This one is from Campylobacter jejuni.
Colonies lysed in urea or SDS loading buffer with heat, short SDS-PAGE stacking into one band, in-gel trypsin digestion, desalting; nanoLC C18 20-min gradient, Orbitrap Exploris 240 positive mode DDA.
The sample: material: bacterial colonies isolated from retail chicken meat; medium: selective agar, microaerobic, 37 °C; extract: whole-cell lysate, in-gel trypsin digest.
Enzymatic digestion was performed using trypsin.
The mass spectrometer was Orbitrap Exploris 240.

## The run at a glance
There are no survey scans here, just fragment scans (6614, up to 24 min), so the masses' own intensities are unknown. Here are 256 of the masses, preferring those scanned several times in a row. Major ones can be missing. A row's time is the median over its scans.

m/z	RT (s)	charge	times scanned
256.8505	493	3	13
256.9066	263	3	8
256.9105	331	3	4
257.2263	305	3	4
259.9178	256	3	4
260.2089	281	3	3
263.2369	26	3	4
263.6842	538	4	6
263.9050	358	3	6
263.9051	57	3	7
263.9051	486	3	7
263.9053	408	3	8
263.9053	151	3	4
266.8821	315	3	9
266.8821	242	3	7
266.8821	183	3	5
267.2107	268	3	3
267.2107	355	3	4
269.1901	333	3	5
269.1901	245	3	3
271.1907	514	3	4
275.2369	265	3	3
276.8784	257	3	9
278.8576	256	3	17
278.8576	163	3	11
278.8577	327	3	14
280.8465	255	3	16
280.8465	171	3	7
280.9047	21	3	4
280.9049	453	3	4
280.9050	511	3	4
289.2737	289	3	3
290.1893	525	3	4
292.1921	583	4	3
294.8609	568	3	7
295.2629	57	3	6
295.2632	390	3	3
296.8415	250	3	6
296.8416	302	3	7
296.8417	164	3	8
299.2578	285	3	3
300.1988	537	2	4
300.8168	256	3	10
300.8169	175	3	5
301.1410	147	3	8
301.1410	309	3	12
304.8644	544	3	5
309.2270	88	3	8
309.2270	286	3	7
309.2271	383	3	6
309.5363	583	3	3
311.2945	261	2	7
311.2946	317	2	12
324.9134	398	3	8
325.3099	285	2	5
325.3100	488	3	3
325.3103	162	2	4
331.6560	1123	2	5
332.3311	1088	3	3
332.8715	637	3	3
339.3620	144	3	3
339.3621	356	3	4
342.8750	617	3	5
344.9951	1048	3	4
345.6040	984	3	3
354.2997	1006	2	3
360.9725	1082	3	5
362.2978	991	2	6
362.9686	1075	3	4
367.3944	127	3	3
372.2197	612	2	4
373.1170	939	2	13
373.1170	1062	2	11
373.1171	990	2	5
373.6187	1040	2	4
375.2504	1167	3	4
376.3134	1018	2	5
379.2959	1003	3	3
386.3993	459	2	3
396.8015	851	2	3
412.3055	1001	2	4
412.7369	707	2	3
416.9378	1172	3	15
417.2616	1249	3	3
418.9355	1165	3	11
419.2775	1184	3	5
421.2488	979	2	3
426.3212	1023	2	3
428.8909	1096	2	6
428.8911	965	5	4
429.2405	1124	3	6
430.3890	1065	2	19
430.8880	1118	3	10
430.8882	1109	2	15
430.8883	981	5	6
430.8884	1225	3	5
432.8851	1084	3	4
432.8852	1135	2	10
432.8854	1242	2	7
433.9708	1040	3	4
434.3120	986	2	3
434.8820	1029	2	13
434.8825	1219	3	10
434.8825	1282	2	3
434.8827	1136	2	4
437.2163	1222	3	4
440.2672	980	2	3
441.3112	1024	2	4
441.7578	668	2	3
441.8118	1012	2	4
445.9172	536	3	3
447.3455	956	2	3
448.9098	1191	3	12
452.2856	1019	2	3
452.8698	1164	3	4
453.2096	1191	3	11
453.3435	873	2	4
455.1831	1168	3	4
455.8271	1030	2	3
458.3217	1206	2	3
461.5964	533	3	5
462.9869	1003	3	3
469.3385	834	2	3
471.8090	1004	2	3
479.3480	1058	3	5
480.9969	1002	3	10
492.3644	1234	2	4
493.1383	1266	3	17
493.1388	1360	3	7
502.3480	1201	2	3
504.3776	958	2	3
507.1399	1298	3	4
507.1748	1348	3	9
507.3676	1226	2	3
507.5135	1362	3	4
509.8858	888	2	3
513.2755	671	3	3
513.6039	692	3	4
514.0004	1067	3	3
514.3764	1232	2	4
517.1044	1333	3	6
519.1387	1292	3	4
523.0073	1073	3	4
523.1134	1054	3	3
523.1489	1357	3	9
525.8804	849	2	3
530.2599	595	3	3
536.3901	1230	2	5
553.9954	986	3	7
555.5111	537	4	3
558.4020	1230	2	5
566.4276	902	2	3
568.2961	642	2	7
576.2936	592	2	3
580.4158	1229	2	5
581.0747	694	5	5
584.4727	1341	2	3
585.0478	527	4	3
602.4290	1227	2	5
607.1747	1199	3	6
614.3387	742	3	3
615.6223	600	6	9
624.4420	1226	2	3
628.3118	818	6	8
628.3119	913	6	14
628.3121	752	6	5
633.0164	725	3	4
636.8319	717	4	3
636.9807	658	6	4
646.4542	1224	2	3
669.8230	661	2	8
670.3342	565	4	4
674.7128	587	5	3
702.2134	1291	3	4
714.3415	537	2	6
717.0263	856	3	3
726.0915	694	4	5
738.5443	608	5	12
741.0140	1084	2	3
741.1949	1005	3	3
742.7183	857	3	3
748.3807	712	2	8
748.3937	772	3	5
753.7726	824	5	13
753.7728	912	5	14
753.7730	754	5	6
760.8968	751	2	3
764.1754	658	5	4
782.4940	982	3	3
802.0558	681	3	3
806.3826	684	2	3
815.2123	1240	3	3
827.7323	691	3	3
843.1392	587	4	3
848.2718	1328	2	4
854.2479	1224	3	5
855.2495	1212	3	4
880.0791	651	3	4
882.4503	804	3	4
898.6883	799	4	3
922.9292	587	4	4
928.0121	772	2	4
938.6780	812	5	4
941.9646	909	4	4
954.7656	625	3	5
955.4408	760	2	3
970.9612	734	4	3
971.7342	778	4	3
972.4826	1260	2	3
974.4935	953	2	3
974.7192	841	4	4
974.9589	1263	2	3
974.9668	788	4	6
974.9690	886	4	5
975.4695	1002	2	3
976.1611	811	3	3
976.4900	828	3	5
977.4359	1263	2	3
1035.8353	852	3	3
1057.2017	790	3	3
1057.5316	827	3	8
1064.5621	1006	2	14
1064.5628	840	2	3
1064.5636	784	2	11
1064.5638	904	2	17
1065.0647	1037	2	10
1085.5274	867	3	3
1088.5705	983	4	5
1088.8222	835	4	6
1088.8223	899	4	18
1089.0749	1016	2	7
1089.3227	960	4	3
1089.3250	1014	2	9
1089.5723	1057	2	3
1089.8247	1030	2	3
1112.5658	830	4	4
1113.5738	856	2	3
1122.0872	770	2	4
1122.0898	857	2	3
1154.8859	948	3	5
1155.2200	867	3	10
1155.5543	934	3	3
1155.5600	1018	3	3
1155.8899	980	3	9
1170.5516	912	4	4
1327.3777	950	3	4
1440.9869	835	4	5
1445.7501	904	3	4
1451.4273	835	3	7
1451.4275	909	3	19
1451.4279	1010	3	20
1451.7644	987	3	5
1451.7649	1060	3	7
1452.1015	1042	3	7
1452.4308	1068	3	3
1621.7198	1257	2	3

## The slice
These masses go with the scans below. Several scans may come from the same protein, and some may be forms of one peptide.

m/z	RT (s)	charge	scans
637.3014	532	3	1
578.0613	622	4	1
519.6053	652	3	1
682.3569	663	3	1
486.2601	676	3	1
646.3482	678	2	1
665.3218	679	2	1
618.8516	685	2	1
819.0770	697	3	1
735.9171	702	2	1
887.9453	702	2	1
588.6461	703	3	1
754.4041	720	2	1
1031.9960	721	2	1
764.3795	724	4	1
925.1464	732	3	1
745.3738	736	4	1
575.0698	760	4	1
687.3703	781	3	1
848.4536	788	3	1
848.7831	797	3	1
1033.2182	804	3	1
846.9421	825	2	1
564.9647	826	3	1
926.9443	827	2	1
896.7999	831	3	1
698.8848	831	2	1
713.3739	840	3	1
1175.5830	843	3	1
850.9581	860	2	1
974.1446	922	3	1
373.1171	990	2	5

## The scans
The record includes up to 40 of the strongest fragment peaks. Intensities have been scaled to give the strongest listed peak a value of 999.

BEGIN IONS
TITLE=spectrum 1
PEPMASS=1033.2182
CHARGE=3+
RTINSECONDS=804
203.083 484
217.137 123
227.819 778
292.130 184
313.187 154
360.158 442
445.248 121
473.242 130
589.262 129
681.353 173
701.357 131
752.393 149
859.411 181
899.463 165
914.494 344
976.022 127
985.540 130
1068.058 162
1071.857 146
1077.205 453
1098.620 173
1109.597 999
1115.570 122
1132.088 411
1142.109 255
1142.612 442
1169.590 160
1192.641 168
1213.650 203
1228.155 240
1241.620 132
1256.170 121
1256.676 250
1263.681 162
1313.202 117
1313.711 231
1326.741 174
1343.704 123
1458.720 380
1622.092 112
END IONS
Proposed peptide: MLDIVAATPDTVDSLTKLDLAPEVSVEVR
Posterior probability: 0.90
Protein: Small ribosomal subunit protein uS10 (rpsJ, Q9PLX0)
Labelled peaks: b3 360.158, y21²⁺ isotope 1142.612, b22-H2O²⁺ 1132.088, y8 914.494, y21²⁺ 1142.109, y23²⁺ 1228.155, y25²⁺ isotope 1313.711, y11 1213.650, y12 1326.741, y10 1098.620, y22²⁺ 1192.641, y24²⁺ 1263.681, b4 473.242, y9 985.540, a2 217.137, a4 445.248, y25²⁺ 1313.202

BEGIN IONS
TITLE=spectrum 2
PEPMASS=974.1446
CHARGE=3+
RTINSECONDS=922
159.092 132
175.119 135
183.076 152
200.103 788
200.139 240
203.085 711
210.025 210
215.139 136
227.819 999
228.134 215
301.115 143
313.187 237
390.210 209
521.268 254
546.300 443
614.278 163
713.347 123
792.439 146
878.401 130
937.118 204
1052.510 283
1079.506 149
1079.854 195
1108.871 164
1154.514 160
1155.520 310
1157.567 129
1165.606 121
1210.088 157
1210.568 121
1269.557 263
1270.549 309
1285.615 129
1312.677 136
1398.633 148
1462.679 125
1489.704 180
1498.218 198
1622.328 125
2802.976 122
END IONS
Proposed peptide: AVAGEADVPFFSVSGSSFIEMFVGVGASR
Posterior probability: 0.90
Protein: ATP-dependent zinc metalloprotease FtsH (hflB, A0A5Z0YIZ8)
Labelled peaks: y6 546.300, y4 390.210, b7 614.278, y8 792.439, y12 1312.677, y1 175.119, b8 713.347, y11 1165.606

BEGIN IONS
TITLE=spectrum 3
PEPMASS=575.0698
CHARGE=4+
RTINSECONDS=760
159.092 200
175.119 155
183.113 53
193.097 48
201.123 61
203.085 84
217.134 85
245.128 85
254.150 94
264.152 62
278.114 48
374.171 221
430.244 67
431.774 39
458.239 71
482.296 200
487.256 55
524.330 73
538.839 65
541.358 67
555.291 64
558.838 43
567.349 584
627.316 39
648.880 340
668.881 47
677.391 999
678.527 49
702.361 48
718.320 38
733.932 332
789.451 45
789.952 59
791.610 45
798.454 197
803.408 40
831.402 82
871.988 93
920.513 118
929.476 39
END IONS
Proposed peptide: ISAWPFEIGYGITLAHPLRR
Posterior probability: 0.99
Protein: DNA-directed RNA polymerase subunit alpha (rpoA, Q9PM80)
Labelled peaks: y12²⁺ 677.391, y10²⁺ 567.349, y11²⁺ 648.880, y13²⁺ 733.932, int. PFE 374.171, y8²⁺ 482.296, immonium W 159.092, y14²⁺ 798.454, y1 175.119, y16²⁺ 920.513, b3-H2O 254.150, y15²⁺ 871.988, int. PF-CO 217.134, int. PF 245.128, b7 831.402, y4-NH3 524.330, b4 458.239, a4 430.244, y4 541.358, y9²⁺ 538.839, b5 555.291, b2 201.123, y14-H2O²⁺ isotope 789.952, int. PFEI 487.256, b2-H2O 183.113, int. GYG 278.114, b6 702.361, y12-NH3²⁺ 668.881, y14-H2O²⁺ 789.451, y10-NH3²⁺ 558.838, a7 803.408, y7²⁺ 431.774

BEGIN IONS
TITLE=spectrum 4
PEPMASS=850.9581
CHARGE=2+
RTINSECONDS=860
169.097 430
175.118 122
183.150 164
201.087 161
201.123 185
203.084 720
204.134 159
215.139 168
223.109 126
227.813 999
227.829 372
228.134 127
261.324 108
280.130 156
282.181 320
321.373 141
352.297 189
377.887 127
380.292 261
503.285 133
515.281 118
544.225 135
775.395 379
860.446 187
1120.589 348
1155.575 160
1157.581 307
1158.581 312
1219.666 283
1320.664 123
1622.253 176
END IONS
Proposed peptide: EAPAIVFIDEIDAIGK
Posterior probability: 0.90
Protein: ATP-dependent zinc metalloprotease FtsH (hflB, A0A5Z0YIZ8)
Labelled peaks: y10 1120.589, y11 1219.666, y8 860.446, b2 201.087, y2 204.134, b3-H2O 280.130, y5 503.285

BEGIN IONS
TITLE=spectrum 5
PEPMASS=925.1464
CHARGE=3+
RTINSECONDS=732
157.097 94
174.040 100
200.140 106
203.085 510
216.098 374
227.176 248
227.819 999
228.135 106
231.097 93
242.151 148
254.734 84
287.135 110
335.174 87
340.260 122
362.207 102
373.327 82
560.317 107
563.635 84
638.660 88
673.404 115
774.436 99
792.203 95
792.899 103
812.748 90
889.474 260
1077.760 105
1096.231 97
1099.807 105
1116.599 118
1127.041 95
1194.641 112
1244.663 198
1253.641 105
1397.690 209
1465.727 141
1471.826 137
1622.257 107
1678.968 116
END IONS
Proposed peptide: SQATSNELENTKLLQNITDLNLSAR
Posterior probability: 0.90
Protein: a variant or close relative of DNA-directed RNA polymerase subunit alpha (rpoA, Q9PM80)
Labelled peaks: b2 216.098, y8 889.474, y11 1244.663, y10 1116.599, y6 673.404, b3 287.135, y5 560.317

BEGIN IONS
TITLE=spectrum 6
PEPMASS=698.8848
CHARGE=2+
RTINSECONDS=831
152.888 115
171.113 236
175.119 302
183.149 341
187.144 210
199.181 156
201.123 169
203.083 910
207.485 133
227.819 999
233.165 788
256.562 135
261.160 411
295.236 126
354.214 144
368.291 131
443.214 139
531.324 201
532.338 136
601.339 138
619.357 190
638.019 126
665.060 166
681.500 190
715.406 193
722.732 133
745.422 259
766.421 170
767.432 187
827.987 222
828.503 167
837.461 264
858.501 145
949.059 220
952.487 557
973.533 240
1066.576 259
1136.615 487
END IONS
Proposed peptide: FIALDAFFTPVR
Posterior probability: 0.99
Protein: DNA-directed RNA polymerase subunit alpha (rpoA, Q9PM80)
Labelled peaks: a2 233.165, y8 952.487, y10 1136.615, b2 261.160, y1 175.119, y7 837.461, y5 619.357, y6 766.421, y3-NH3 354.214

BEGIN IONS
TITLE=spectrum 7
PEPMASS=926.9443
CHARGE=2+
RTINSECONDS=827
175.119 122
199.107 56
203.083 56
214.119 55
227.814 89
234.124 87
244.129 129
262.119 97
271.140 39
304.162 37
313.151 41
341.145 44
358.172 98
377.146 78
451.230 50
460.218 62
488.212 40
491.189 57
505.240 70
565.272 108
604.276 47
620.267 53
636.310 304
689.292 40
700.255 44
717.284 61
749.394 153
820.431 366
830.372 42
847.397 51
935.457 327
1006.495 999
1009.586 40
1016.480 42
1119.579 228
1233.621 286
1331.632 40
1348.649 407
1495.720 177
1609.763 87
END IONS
Proposed peptide: SGVNFDNIADAIANFER
Posterior probability: 0.99
Protein: Cytochrome-c peroxidase (A9333_06535, A0A5T0DZ89)
Labelled peaks: y9 1006.495, y12 1348.649, y7 820.431, y8 935.457, y5 636.310, y11 1233.621, y10 1119.579, y13 1495.720, y6 749.394, b3 244.129, y1 175.119, y4 565.272, b4 358.172, int. NF 262.119, y14 1609.763, int. NF-CO 234.124, int. NFD 377.146, b5 505.240, b7-NH3 717.284, int. NFDN 491.189, int. VN 214.119, b6 620.267, b8 847.397, y3 451.230, b4-NH3 341.145, b8-NH3 830.372, b5-NH3 488.212, y12-NH3 1331.632, int. GVN 271.140, y2 304.162

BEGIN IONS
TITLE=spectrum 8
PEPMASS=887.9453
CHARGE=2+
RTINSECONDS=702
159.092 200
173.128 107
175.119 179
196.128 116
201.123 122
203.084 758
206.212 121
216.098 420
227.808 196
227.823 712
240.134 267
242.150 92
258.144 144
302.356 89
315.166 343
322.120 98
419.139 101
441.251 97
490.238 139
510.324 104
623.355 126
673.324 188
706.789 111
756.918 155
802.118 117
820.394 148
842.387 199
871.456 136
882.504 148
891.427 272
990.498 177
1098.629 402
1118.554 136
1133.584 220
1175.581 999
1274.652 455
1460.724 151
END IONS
Proposed peptide: TNVWVGGAVAFGPTNER
Posterior probability: 0.99
Protein: Large ribosomal subunit protein uL4 (rplD, Q9PLX2)
Labelled peaks: y12 1175.581, y13 1274.652, b2 216.098, b3 315.166, y8 891.427, immonium W 159.092, y6 673.324, y1 175.119, y9 990.498, y14 1460.724, y7 820.394, y11 1118.554, int. AVA 242.150

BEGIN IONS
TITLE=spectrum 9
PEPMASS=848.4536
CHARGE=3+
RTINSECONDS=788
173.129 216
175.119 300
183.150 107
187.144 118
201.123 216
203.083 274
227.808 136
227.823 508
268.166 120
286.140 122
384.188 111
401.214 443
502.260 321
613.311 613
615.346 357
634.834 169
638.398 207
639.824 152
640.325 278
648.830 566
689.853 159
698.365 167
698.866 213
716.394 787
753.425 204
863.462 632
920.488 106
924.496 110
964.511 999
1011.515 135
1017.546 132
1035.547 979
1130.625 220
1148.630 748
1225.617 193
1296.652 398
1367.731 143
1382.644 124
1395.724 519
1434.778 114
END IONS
Proposed peptide: TRGPLLDNGSVDAVIATFTITPER
Posterior probability: 0.99
Protein: Major cell-binding factor (peb1A, Q0P9X8)
Labelled peaks: y8 964.511, y9 1035.547, y6 716.394, y10 1148.630, y7 863.462, b12²⁺ 613.311, b13²⁺ 648.830, b14 1395.724, y3 401.214, b13 1296.652, y5 615.346, y4 502.260, y1 175.119, y10-H2O 1130.625, b14²⁺ isotope 698.866, b6 638.398, b7 753.425, b12 1225.617, b14²⁺ 698.365, b14-NH3²⁺ 689.853, b13-H2O²⁺ 639.824, a14 1367.731, b10 1011.515, int. VDA 286.140, int. GPL 268.166, y3-NH3 384.188, b9 924.496

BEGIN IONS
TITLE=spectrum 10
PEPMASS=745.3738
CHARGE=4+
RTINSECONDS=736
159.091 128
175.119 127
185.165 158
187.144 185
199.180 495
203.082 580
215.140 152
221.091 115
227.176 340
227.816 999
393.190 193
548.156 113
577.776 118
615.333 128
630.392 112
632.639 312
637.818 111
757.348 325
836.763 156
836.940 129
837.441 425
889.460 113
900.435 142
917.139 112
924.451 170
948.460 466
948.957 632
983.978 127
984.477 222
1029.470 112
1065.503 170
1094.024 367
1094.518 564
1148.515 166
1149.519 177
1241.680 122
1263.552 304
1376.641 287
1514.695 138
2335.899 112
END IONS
Proposed peptide: LLYTSTIGYAPTAIHIDGVAHEFDSMR
Posterior probability: 0.90
Protein: DNA-directed RNA polymerase subunit alpha (rpoA, Q9PM80)
Labelled peaks: y17²⁺ isotope 948.957, y20²⁺ isotope 1094.518, a2 199.180, y17²⁺ 948.460, y20²⁺ 1094.024, b2 227.176, y13²⁺ 757.348, y17³⁺ 632.639, y11 1263.552, y12 1376.641, y18²⁺ isotope 984.477, y3 393.190, y10 isotope 1149.519, y19²⁺ 1065.503, y10 1148.515, y1 175.119, y18²⁺ 983.978

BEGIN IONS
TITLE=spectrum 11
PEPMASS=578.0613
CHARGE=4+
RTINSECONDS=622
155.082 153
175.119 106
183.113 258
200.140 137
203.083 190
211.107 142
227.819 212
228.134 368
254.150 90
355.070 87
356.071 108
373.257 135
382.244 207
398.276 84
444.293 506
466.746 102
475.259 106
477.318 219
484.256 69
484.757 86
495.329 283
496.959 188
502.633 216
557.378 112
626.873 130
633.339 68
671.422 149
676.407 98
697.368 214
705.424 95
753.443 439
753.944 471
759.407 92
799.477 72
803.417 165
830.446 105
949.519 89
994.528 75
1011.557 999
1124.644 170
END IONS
Proposed peptide: GFRINTNIGALNAHANSVVNAR
Posterior probability: 0.90
Protein: Flagellin (QQI97_001924, A0AAD2UXK4)
Labelled peaks: y14²⁺ 697.368, b7 803.417, y1 175.119, y8 830.446, y7 759.407, y9²⁺ 484.256, y12²⁺ 633.339

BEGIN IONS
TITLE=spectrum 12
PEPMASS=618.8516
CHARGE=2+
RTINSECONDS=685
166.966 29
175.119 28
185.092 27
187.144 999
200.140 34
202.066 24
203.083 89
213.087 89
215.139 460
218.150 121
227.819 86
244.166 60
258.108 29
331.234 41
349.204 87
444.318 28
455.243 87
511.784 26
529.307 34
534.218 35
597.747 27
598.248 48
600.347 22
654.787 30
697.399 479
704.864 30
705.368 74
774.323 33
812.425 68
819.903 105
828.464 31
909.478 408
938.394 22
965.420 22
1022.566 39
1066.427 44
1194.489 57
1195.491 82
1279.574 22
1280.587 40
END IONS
Proposed peptide: TLLPDPASLGPR
Posterior probability: 0.99
Protein: Saccharopine dehydrogenase family protein (F2N15_06170, A0A6C7UK97)
Labelled peaks: a2 187.144, y7 697.399, b2 215.139, y9 909.478, int. PD 213.087, y7²⁺ 349.204, y9²⁺ 455.243, y8 812.425, y10 1022.566, y5 529.307, y1 175.119, int. PD-CO 185.092, y10²⁺ 511.784, y6 600.347

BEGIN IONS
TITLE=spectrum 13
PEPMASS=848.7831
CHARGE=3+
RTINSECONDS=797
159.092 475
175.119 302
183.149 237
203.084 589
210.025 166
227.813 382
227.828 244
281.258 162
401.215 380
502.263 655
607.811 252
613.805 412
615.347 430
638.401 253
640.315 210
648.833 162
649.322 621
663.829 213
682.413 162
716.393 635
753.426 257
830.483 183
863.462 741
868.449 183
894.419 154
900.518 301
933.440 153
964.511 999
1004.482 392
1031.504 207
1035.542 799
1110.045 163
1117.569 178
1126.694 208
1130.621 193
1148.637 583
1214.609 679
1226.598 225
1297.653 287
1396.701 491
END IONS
Compared with scan 9, the neutral mass is about 0.99 Da heavier. Recurring here: scan 9's y3, y4, y5, y6, y7, y8, y9 and y10. Shifted by that mass, divided by the ion's charge: that scan's b12 to 1226.598, b12²⁺ to 613.805, b13 to 1297.653, b13²⁺ to 649.322, b14 to 1396.701.
Proposed peptide: TRGPLLDN[Deamidated]GSVDAVIATFTITPER
Posterior probability: 0.98
Protein: Major cell-binding factor (peb1A, Q0P9X8)
Labelled peaks: y8 964.511, y9 1035.542, y7 863.462, y4 502.263, y6 716.393, b13²⁺ 649.322, y10 1148.637, b14 1396.701, y5 615.347, b12²⁺ 613.805, y3 401.215, y1 175.119, b13 1297.653, b7 753.426, b6 638.401, b12 1226.598, b13-H2O²⁺ 640.315, y10-H2O 1130.621, b8 868.449

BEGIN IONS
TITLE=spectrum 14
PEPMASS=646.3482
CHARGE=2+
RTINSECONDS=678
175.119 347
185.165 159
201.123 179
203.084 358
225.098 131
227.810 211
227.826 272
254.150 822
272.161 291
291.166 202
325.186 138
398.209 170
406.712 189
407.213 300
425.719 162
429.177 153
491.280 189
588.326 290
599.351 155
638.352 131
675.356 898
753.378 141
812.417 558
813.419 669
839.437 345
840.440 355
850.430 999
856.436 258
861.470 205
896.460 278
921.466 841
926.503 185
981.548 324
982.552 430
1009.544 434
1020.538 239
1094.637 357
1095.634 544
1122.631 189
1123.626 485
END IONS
Proposed peptide: GTLVAPDFSISGK
Posterior probability: 0.99
Protein: Penicillin-binding protein activator LpoB (LZC39_14400, A0AAW5ED35)
Labelled peaks: y8 850.430, y9 921.466, b3-H2O 254.150, b3 272.161, y10 1020.538, y3 291.166, y5 491.280, y8²⁺ 425.719, y7 753.378, y6 638.352

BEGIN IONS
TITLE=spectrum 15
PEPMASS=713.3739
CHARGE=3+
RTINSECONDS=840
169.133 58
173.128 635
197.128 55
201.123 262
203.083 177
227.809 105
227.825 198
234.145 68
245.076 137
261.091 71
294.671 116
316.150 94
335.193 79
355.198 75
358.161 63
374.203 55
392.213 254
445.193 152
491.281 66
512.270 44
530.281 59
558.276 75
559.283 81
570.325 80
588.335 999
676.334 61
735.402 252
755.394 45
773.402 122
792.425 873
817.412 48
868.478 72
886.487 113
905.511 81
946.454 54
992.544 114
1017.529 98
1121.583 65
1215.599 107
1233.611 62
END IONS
Proposed peptide: SLDEIKSIMESIGFPVGTSK
Posterior probability: 0.99
Protein: a variant or close relative of DNA-directed RNA polymerase subunit alpha (rpoA, Q9PM80)
Labelled peaks: y6 588.335, y8 792.425, a2 173.128, b2 201.123, y4 392.213, y7 735.402, b4 445.193, int. DE 245.076, b7 773.402, y6²⁺ 294.671, y10 992.544, b8 886.487, b11-H2O 1215.599, b9 1017.529, b3 316.150, y9 905.511, y6-H2O 570.325, y3 335.193, int. PVGT 355.198, b5 558.276, b8-H2O 868.478, int. ME 261.091, y2 234.145, y5 491.281, y11 1121.583, int. LDE 358.161, b11 1233.611, a5 530.281, int. PV-CO 169.133, int. PV 197.128, y4-H2O 374.203, b7-H2O 755.394

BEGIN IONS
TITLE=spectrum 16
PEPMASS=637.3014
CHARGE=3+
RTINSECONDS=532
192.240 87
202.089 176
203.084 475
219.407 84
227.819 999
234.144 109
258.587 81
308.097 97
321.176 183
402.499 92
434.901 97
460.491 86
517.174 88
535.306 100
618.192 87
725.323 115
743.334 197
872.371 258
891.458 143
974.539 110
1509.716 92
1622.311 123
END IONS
Proposed peptide: ELRDNDEFNQNTISSK
Posterior probability: 0.90
Protein: Penicillin-binding protein activator LpoB (LZC39_14400, A0AAW5ED35)
Labelled peaks: b7 872.371, b6 743.334, y3 321.176, y8 891.458, b6-H2O 725.323, y2 234.144, y5 535.306

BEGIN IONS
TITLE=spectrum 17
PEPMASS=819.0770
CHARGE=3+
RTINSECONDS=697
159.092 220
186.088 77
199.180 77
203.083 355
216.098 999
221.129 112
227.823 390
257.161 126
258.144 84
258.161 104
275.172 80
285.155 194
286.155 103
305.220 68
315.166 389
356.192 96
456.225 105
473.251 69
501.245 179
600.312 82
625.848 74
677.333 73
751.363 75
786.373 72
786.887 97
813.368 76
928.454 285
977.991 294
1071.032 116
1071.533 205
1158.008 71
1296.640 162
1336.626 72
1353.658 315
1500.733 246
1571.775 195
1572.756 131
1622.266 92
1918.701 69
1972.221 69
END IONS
Against scan 8, the neutral mass is about 680.33 Da heavier. Shared peaks include that scan's b2 and b3. Shifted by that mass: scan 8's y6 to 1353.658 (y11 here), y7 to 1500.733 (y12 here), y8 to 1571.775 (y13 here).
Proposed peptide: TNVWVGGAVAFGPTNERNYFQK
Posterior probability: 0.90
Protein: Large ribosomal subunit protein uL4 (rplD, Q9PLX2)
Labelled peaks: b2 216.098, b3 315.166, y11 1353.658, y18²⁺ 977.991, y17²⁺ 928.454, y12 1500.733, immonium W 159.092, y19²⁺ isotope 1071.533, y13 1571.775, int. VGGA 285.155, b4 501.245, y10 1296.640, y2-H2O 257.161, y19²⁺ 1071.032, int. VW-CO 258.161, int. VW 286.155, y2-NH3 258.144, b5 600.312, y2 275.172, int. GGA 186.088, y11²⁺ 677.333, y11-NH3 1336.626, y13²⁺ 786.373, a4 473.251

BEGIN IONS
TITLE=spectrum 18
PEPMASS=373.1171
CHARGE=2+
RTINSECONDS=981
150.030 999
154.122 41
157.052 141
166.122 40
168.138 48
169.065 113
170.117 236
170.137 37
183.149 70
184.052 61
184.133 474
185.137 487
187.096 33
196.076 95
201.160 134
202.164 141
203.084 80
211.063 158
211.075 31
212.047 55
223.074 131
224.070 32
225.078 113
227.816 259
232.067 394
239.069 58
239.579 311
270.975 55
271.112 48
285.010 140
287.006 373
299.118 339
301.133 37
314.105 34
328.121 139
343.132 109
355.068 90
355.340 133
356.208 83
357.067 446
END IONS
Proposed peptide: no confident match

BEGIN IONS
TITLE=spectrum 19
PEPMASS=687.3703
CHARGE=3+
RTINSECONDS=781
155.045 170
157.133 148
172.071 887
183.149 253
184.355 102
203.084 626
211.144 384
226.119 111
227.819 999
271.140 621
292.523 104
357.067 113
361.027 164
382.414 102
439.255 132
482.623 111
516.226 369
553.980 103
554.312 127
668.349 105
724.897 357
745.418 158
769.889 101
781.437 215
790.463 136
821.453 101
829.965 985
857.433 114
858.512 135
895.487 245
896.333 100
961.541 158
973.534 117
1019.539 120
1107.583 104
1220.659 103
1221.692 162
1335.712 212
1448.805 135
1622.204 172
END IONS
Proposed peptide: GNVMPLIDLAQRFNLGSSK
Posterior probability: 0.90
Protein: Purine-binding chemotaxis protein CheW (F2N06_02900, A0A698FFG1)
Labelled peaks: y15²⁺ 829.965, b2 172.071, b3 271.140, int. PL 211.144, y13²⁺ 724.897, int. PL-CO 183.149, y16²⁺ 895.487, y14²⁺ 781.437, y12 1335.712, b2-NH3 155.045, y13 1448.805, int. PLID 439.255, y9-NH3 1019.539, y12²⁺ 668.349, y10 1107.583, y11 1220.659, y15-NH3²⁺ 821.453

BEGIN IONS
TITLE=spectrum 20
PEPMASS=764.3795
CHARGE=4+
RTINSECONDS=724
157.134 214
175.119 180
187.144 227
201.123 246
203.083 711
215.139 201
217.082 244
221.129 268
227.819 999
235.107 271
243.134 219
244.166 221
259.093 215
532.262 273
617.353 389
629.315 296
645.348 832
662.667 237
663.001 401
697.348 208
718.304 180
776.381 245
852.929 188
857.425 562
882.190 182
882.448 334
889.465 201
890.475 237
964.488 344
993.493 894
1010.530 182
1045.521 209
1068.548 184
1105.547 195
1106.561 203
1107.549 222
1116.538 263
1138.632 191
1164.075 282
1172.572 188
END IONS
Proposed peptide: LADTDLVPSDTYAYYDIKTFKENFPK
Posterior probability: 0.60
Could also be: anything else [0.40]
Protein: Cj0069 family protein (F2N06_02050, A0A690KH86), if the peptide is right
Labelled peaks: y8-NH3 993.493, y10-H2O²⁺ 617.353, y14²⁺ 882.448, b6 629.315, y19²⁺ 1164.075, y19³⁺ 776.381, y2 244.166, a2 157.134, y9 1138.632, y8 1010.530

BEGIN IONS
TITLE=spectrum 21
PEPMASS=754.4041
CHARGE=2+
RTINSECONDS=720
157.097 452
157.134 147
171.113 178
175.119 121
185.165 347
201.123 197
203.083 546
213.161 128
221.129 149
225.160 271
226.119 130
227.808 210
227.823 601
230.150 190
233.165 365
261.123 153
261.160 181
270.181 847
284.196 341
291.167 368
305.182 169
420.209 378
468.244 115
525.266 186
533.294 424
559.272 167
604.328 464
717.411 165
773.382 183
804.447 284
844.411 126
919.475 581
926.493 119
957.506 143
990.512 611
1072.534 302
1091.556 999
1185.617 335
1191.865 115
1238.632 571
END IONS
Proposed peptide: GVLFTADSLAIESGK
Posterior probability: 0.99
Protein: Large ribosomal subunit protein uL4 (rplD, Q9PLX2)
Labelled peaks: y11 1091.556, b3 270.181, y10 990.512, y9 919.475, y12 1238.632, y6 604.328, b2 157.097, y5 533.294, y4 420.209, y3 291.167, int. LF-CO 233.165, int. VL-CO 185.165, y8 804.447, int. SL 201.123, b8-H2O 773.382, int. LF 261.160, y7 717.411, b10-H2O 957.506, int. VL 213.161

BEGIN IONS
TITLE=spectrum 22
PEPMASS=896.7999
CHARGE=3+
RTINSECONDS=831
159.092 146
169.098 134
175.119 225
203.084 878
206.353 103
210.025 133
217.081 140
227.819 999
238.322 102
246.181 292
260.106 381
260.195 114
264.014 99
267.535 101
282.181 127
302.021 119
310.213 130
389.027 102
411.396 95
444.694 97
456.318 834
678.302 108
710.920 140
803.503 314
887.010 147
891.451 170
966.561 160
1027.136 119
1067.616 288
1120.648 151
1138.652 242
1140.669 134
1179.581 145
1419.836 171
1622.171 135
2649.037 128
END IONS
Proposed peptide: MQVTYTLTDESPALATYSFLPIVK
Posterior probability: 0.90
Protein: Isocitrate dehydrogenase [NADP] (GRO02_00875, A0A6F9MU73)
Labelled peaks: y4 456.318, b2 260.106, y7 803.503, y2 246.181, y9 1067.616, y10 1138.652, y13 1419.836, y8 966.561, y10-H2O 1120.648, int. PIV 310.213, int. PAL 282.181

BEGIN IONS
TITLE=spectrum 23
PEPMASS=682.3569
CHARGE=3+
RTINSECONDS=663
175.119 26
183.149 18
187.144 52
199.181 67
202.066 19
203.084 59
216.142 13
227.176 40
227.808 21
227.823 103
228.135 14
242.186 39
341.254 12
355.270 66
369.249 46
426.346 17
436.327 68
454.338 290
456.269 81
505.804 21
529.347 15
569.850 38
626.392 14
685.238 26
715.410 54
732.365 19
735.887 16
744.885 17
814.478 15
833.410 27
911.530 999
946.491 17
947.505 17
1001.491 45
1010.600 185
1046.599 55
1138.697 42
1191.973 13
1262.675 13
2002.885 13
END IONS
Proposed peptide: TINLDPESEPEIYGAIKR
Posterior probability: 0.60
Could also be: anything else [0.40]
Protein: Phosphoenolpyruvate carboxykinase (ATP) (pckA, A0A698FFU0), if the peptide is right
Labelled peaks: y9 1046.599, a2 187.144, y1 175.119, y13²⁺ 744.885, y13-H2O²⁺ 735.887, y11 1262.675

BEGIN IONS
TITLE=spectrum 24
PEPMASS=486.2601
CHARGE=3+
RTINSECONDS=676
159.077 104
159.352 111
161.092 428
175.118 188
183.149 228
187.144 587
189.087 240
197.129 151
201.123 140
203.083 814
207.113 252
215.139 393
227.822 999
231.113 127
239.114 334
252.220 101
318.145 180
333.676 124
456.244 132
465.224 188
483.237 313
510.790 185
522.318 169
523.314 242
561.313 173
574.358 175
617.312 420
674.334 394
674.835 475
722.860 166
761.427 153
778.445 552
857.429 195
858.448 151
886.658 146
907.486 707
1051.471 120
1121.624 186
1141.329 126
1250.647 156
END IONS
Proposed peptide: TSFTLEGFKLGEK
Posterior probability: 0.95
Protein: JlpA-like lipoprotein (LZC39_12910, A0AAW5EK14)
Labelled peaks: y8 907.486, y7 778.445, a2 161.092, b2 189.087, y10 1121.624, y9²⁺ 510.790, b3-H2O 318.145, y5 574.358, y10²⁺ 561.313, y7-NH3 761.427

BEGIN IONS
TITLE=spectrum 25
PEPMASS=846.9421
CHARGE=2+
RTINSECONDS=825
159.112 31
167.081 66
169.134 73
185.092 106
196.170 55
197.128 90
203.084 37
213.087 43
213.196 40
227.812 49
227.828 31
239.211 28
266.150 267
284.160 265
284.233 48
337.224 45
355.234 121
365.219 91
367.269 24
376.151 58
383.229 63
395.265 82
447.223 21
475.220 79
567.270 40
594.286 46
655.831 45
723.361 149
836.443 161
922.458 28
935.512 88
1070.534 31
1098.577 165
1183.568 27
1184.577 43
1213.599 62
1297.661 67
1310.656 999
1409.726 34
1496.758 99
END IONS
Proposed peptide: VPSVPDYVLGVFNMR
Posterior probability: 0.99
Protein: Purine-binding chemotaxis protein CheW (F2N06_02900, A0A698FFG1)
Labelled peaks: y11 1310.656, b3-H2O 266.150, b3 284.160, y9 1098.577, y7 836.443, y6 723.361, a4 355.234, int. PS 185.092, y13 1496.758, b4-H2O 365.219, b2 197.128, y8 935.512, int. VPDY 475.220, a2 169.134, int. PS-H2O 167.081, b4 383.229, y10 1213.599, int. PDY 376.151, y11²⁺ 655.831, int. PD 213.087, y4 567.270, y12 1409.726

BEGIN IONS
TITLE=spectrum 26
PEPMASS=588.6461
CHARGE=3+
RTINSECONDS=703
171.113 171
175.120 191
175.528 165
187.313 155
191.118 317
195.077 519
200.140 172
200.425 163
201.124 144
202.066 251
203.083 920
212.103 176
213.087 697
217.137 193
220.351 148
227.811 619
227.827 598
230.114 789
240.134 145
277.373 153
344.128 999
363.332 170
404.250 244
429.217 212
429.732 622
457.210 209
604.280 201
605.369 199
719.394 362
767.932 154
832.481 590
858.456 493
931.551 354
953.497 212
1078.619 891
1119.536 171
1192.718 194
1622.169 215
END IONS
Proposed peptide: TQPDMIFVIDTVKEK
Posterior probability: 0.90
Protein: Small ribosomal subunit protein uS2 (rpsB, Q9PNB3)
Labelled peaks: int. PDM 344.128, y9 1078.619, b2 230.114, b2-NH3 213.087, y7 832.481, y6 719.394, y8 931.551, y3 404.250, int. PDMI 457.210, int. PDMIF 604.280, b2-H2O 212.103

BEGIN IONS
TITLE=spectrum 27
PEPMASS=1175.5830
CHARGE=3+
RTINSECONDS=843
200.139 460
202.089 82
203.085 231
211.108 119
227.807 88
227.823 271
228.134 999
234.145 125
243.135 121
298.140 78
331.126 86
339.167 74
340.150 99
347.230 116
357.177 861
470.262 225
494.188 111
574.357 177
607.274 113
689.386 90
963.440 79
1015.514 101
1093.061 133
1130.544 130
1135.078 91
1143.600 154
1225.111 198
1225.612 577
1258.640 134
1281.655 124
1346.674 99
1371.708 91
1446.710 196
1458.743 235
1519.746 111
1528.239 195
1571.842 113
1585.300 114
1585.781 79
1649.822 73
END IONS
Proposed peptide: NLEIYSNEIYTGEEQGLISLKDYYDNLLSK
Posterior probability: 0.99
Protein: JlpA-like lipoprotein (LZC39_12910, A0AAW5EK14)
Labelled peaks: b2 228.134, b3 357.177, a2 200.139, y12 1458.743, b4 470.262, y21²⁺ 1225.111, y25²⁺ 1446.710, y26²⁺ 1528.239, y5 574.357, y20²⁺ 1143.600, y10 1258.640, y19²⁺ 1093.061, y9 1130.544, y2 234.145, y22²⁺ 1281.655, int. LE 243.135, b2-NH3 211.108, y3 347.230, y13 1571.842, int. YSNE 494.188, y26-NH3²⁺ 1519.746, y8 1015.514, b3-NH3 340.150, y11 1371.708, y20-NH3²⁺ 1135.078, y6 689.386, int. SNE 331.126, b8 963.440, b3-H2O 339.167

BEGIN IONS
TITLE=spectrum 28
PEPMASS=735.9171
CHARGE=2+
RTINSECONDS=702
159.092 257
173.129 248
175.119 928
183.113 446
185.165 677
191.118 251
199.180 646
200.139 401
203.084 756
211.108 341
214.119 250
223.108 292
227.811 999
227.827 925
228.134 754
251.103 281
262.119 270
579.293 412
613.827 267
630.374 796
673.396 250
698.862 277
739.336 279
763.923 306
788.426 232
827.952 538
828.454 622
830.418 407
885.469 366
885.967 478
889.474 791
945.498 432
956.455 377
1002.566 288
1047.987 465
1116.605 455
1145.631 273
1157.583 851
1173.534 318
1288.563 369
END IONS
Relative to scan 5, the neutral mass is about 1302.60 Da lighter. The peaks in common include that scan's y6, y8 and y10.
Proposed peptide: LLQNITDLNLSAR
Posterior probability: 0.95
Protein: DNA-directed RNA polymerase subunit alpha (rpoA, Q9PM80)
Labelled peaks: y1 175.119, y8 889.474, a2 199.180, y10 1116.605, y9 1002.566, y11-H2O²⁺ 613.827, y6 673.396, y7 788.426

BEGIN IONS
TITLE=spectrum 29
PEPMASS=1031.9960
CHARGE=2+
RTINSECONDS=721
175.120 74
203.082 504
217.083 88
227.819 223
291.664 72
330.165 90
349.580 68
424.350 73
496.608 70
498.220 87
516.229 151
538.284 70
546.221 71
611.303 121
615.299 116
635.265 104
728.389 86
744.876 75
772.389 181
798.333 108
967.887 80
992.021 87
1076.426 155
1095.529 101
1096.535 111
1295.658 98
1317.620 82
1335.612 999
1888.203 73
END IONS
Proposed peptide: LADTDLVPSDTYAYYDIK
Posterior probability: 0.60
Could also be: anything else [0.40]
Protein: Cj0069 family protein (F2N06_02050, A0A690KH86), if the peptide is right
Labelled peaks: y11 1335.612, y6 772.389, b5 516.229, b6-H2O 611.303, int. PSDTYA 635.265, int. TDL 330.165, int. DT 217.083, b5-H2O 498.220, b7 728.389, y11-H2O 1317.620, y4 538.284

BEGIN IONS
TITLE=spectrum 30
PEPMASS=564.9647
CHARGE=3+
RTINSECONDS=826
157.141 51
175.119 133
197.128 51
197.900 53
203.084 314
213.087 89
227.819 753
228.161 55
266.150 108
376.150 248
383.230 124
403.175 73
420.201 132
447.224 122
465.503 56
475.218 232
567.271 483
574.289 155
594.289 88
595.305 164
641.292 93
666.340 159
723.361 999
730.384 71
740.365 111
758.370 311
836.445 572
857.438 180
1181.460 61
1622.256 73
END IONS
Same neutral mass as scan 25, at another charge and at about the same time. Shared peaks include scan 25's b2, b4, y4, y6 and y7.
Proposed peptide: VPSVPDYVLGVFNMR
Posterior probability: 0.99
Protein: Purine-binding chemotaxis protein CheW (F2N06_02900, A0A698FFG1)
Labelled peaks: y6 723.361, y7 836.445, y4 567.271, b7 758.370, int. PDY 376.150, int. VPDY 475.218, b8 857.438, b6 595.305, y5 666.340, y1 175.119, y3 420.201, b4 383.230, b7-H2O 740.365, b3-H2O 266.150, int. PD 213.087, y3-NH3 403.175, b2 197.128

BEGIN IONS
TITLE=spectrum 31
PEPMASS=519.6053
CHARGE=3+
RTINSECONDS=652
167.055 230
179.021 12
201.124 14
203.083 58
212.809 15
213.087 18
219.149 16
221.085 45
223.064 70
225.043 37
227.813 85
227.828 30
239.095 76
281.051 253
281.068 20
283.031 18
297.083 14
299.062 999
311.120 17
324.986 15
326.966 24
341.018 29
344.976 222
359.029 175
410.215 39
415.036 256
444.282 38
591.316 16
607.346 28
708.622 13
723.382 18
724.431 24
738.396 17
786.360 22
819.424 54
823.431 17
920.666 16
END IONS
Proposed peptide: VKFSEFPDYPSIK
Posterior probability: 0.90
Protein: Major cell-binding factor (peb1A, Q0P9X8)
Labelled peaks: y7 819.424, y7²⁺ 410.215, y4 444.282, y5 607.346, b6 738.396, b5 591.316

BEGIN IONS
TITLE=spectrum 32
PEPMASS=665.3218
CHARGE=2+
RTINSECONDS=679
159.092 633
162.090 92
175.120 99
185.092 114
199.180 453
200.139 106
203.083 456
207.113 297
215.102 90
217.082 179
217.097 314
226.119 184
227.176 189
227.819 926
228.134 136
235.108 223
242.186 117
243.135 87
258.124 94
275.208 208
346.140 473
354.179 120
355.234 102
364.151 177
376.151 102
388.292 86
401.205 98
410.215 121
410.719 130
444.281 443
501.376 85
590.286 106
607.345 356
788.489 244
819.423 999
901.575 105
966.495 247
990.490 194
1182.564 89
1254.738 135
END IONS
Compared with scan 31, this peptide measures about 227.17 Da lighter. Shared peaks include scan 31's y4, y5, y7 and y7²⁺. Shifted by that mass: scan 31's b5 to 364.151 (b3 here).
Proposed peptide: FSEFPDYPSIK
Posterior probability: 0.99
Protein: Major cell-binding factor (peb1A, Q0P9X8)
Labelled peaks: y7 819.423, b3-H2O 346.140, y4 444.281, y5 607.345, b2-H2O 217.097, a2 207.113, y8 966.495, b2 235.108, int. SE 217.082, b3 364.151, y7²⁺ 410.215, y2-H2O 242.186, int. PS 185.092, int. PDY 376.151, y10 1182.564

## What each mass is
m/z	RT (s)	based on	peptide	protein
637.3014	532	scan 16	ELRDNDEFNQNTISSK	Penicillin-binding protein activator LpoB (A0AAW5ED35)
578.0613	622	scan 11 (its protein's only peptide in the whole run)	GFRINTNIGALNAHANSVVNAR	Flagellin (A0AAD2UXK4) (rests on one peptide)
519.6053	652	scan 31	VKFSEFPDYPSIK	peb1A
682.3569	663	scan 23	TINLDPESEPEIYGAIKR (uncertain)	pckA, if the peptide is right
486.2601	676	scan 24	TSFTLEGFKLGEK	JlpA-like lipoprotein (A0AAW5EK14)
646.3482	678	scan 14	GTLVAPDFSISGK	Penicillin-binding protein activator LpoB (A0AAW5ED35)
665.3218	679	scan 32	FSEFPDYPSIK	peb1A
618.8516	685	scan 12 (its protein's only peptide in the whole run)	TLLPDPASLGPR	Saccharopine dehydrogenase family protein (A0A6C7UK97) (rests on one peptide)
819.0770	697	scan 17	TNVWVGGAVAFGPTNERNYFQK	rplD
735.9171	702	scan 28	LLQNITDLNLSAR	rpoA
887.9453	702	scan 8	TNVWVGGAVAFGPTNER	rplD
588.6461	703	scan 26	TQPDMIFVIDTVKEK	rpsB
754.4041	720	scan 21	GVLFTADSLAIESGK	rplD
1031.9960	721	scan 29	LADTDLVPSDTYAYYDIK (uncertain)	Cj0069 family protein (A0A690KH86), if the peptide is right
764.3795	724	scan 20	LADTDLVPSDTYAYYDIKTFKENFPK (uncertain)	Cj0069 family protein (A0A690KH86), if the peptide is right
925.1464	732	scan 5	SQATSNELENTKLLQNITDLNLSAR	a variant or close relative of rpoA
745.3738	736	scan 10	LLYTSTIGYAPTAIHIDGVAHEFDSMR	rpoA
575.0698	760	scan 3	ISAWPFEIGYGITLAHPLRR	rpoA
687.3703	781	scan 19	GNVMPLIDLAQRFNLGSSK	Purine-binding chemotaxis protein CheW (A0A698FFG1)
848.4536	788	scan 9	TRGPLLDNGSVDAVIATFTITPER	peb1A
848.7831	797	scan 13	TRGPLLDN[Deamidated]GSVDAVIATFTITPER	peb1A
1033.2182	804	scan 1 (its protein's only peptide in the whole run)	MLDIVAATPDTVDSLTKLDLAPEVSVEVR	rpsJ (rests on one peptide)
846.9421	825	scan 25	VPSVPDYVLGVFNMR	Purine-binding chemotaxis protein CheW (A0A698FFG1)
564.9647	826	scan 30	VPSVPDYVLGVFNMR	Purine-binding chemotaxis protein CheW (A0A698FFG1)
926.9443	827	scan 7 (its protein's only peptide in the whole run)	SGVNFDNIADAIANFER	Cytochrome-c peroxidase (A0A5T0DZ89) (rests on one peptide)
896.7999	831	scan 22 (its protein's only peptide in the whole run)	MQVTYTLTDESPALATYSFLPIVK	Isocitrate dehydrogenase [NADP] (A0A6F9MU73) (rests on one peptide)
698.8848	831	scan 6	FIALDAFFTPVR	rpoA
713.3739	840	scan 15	SLDEIKSIMESIGFPVGTSK	a variant or close relative of rpoA
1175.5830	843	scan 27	NLEIYSNEIYTGEEQGLISLKDYYDNLLSK	JlpA-like lipoprotein (A0AAW5EK14)
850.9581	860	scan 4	EAPAIVFIDEIDAIGK	hflB
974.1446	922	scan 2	AVAGEADVPFFSVSGSSFIEMFVGVGASR	hflB
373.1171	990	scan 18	not assigned	-

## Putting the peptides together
- Scans 2 and 4: 2 peptides of ATP-dependent zinc metalloprotease FtsH (hflB, A0A5Z0YIZ8). These scans cover residues 230-258 and 269-284 of its 649 residues.
- Scans 3, 5, 6, 10, 15 and 28: 6 peptides of DNA-directed RNA polymerase subunit alpha (rpoA, Q9PM80) or of its close relatives.
- Scans 8, 17 and 21: 3 peptides of Large ribosomal subunit protein uL4 (rplD, Q9PLX2). These scans cover residues 78-99 and 120-134 of its 204 residues.
- Scans 9, 13, 31 and 32: 3 peptides of Major cell-binding factor (peb1A, Q0P9X8). These scans cover residues 92-115 and 174-186 of its 259 residues.
- Scans 14 and 16: 2 peptides of Penicillin-binding protein activator LpoB (LZC39_14400, A0AAW5ED35). These scans cover residues 1-29 of its 79 residues.
- Scans 19, 25 and 30: 2 peptides of Purine-binding chemotaxis protein CheW (F2N06_02900, A0A698FFG1). These scans cover residues 61-94 of its 173 residues.
- Scans 24 and 27: 2 peptides of JlpA-like lipoprotein (LZC39_12910, A0AAW5EK14). These scans cover residues 93-122 and 128-140 of its 205 residues.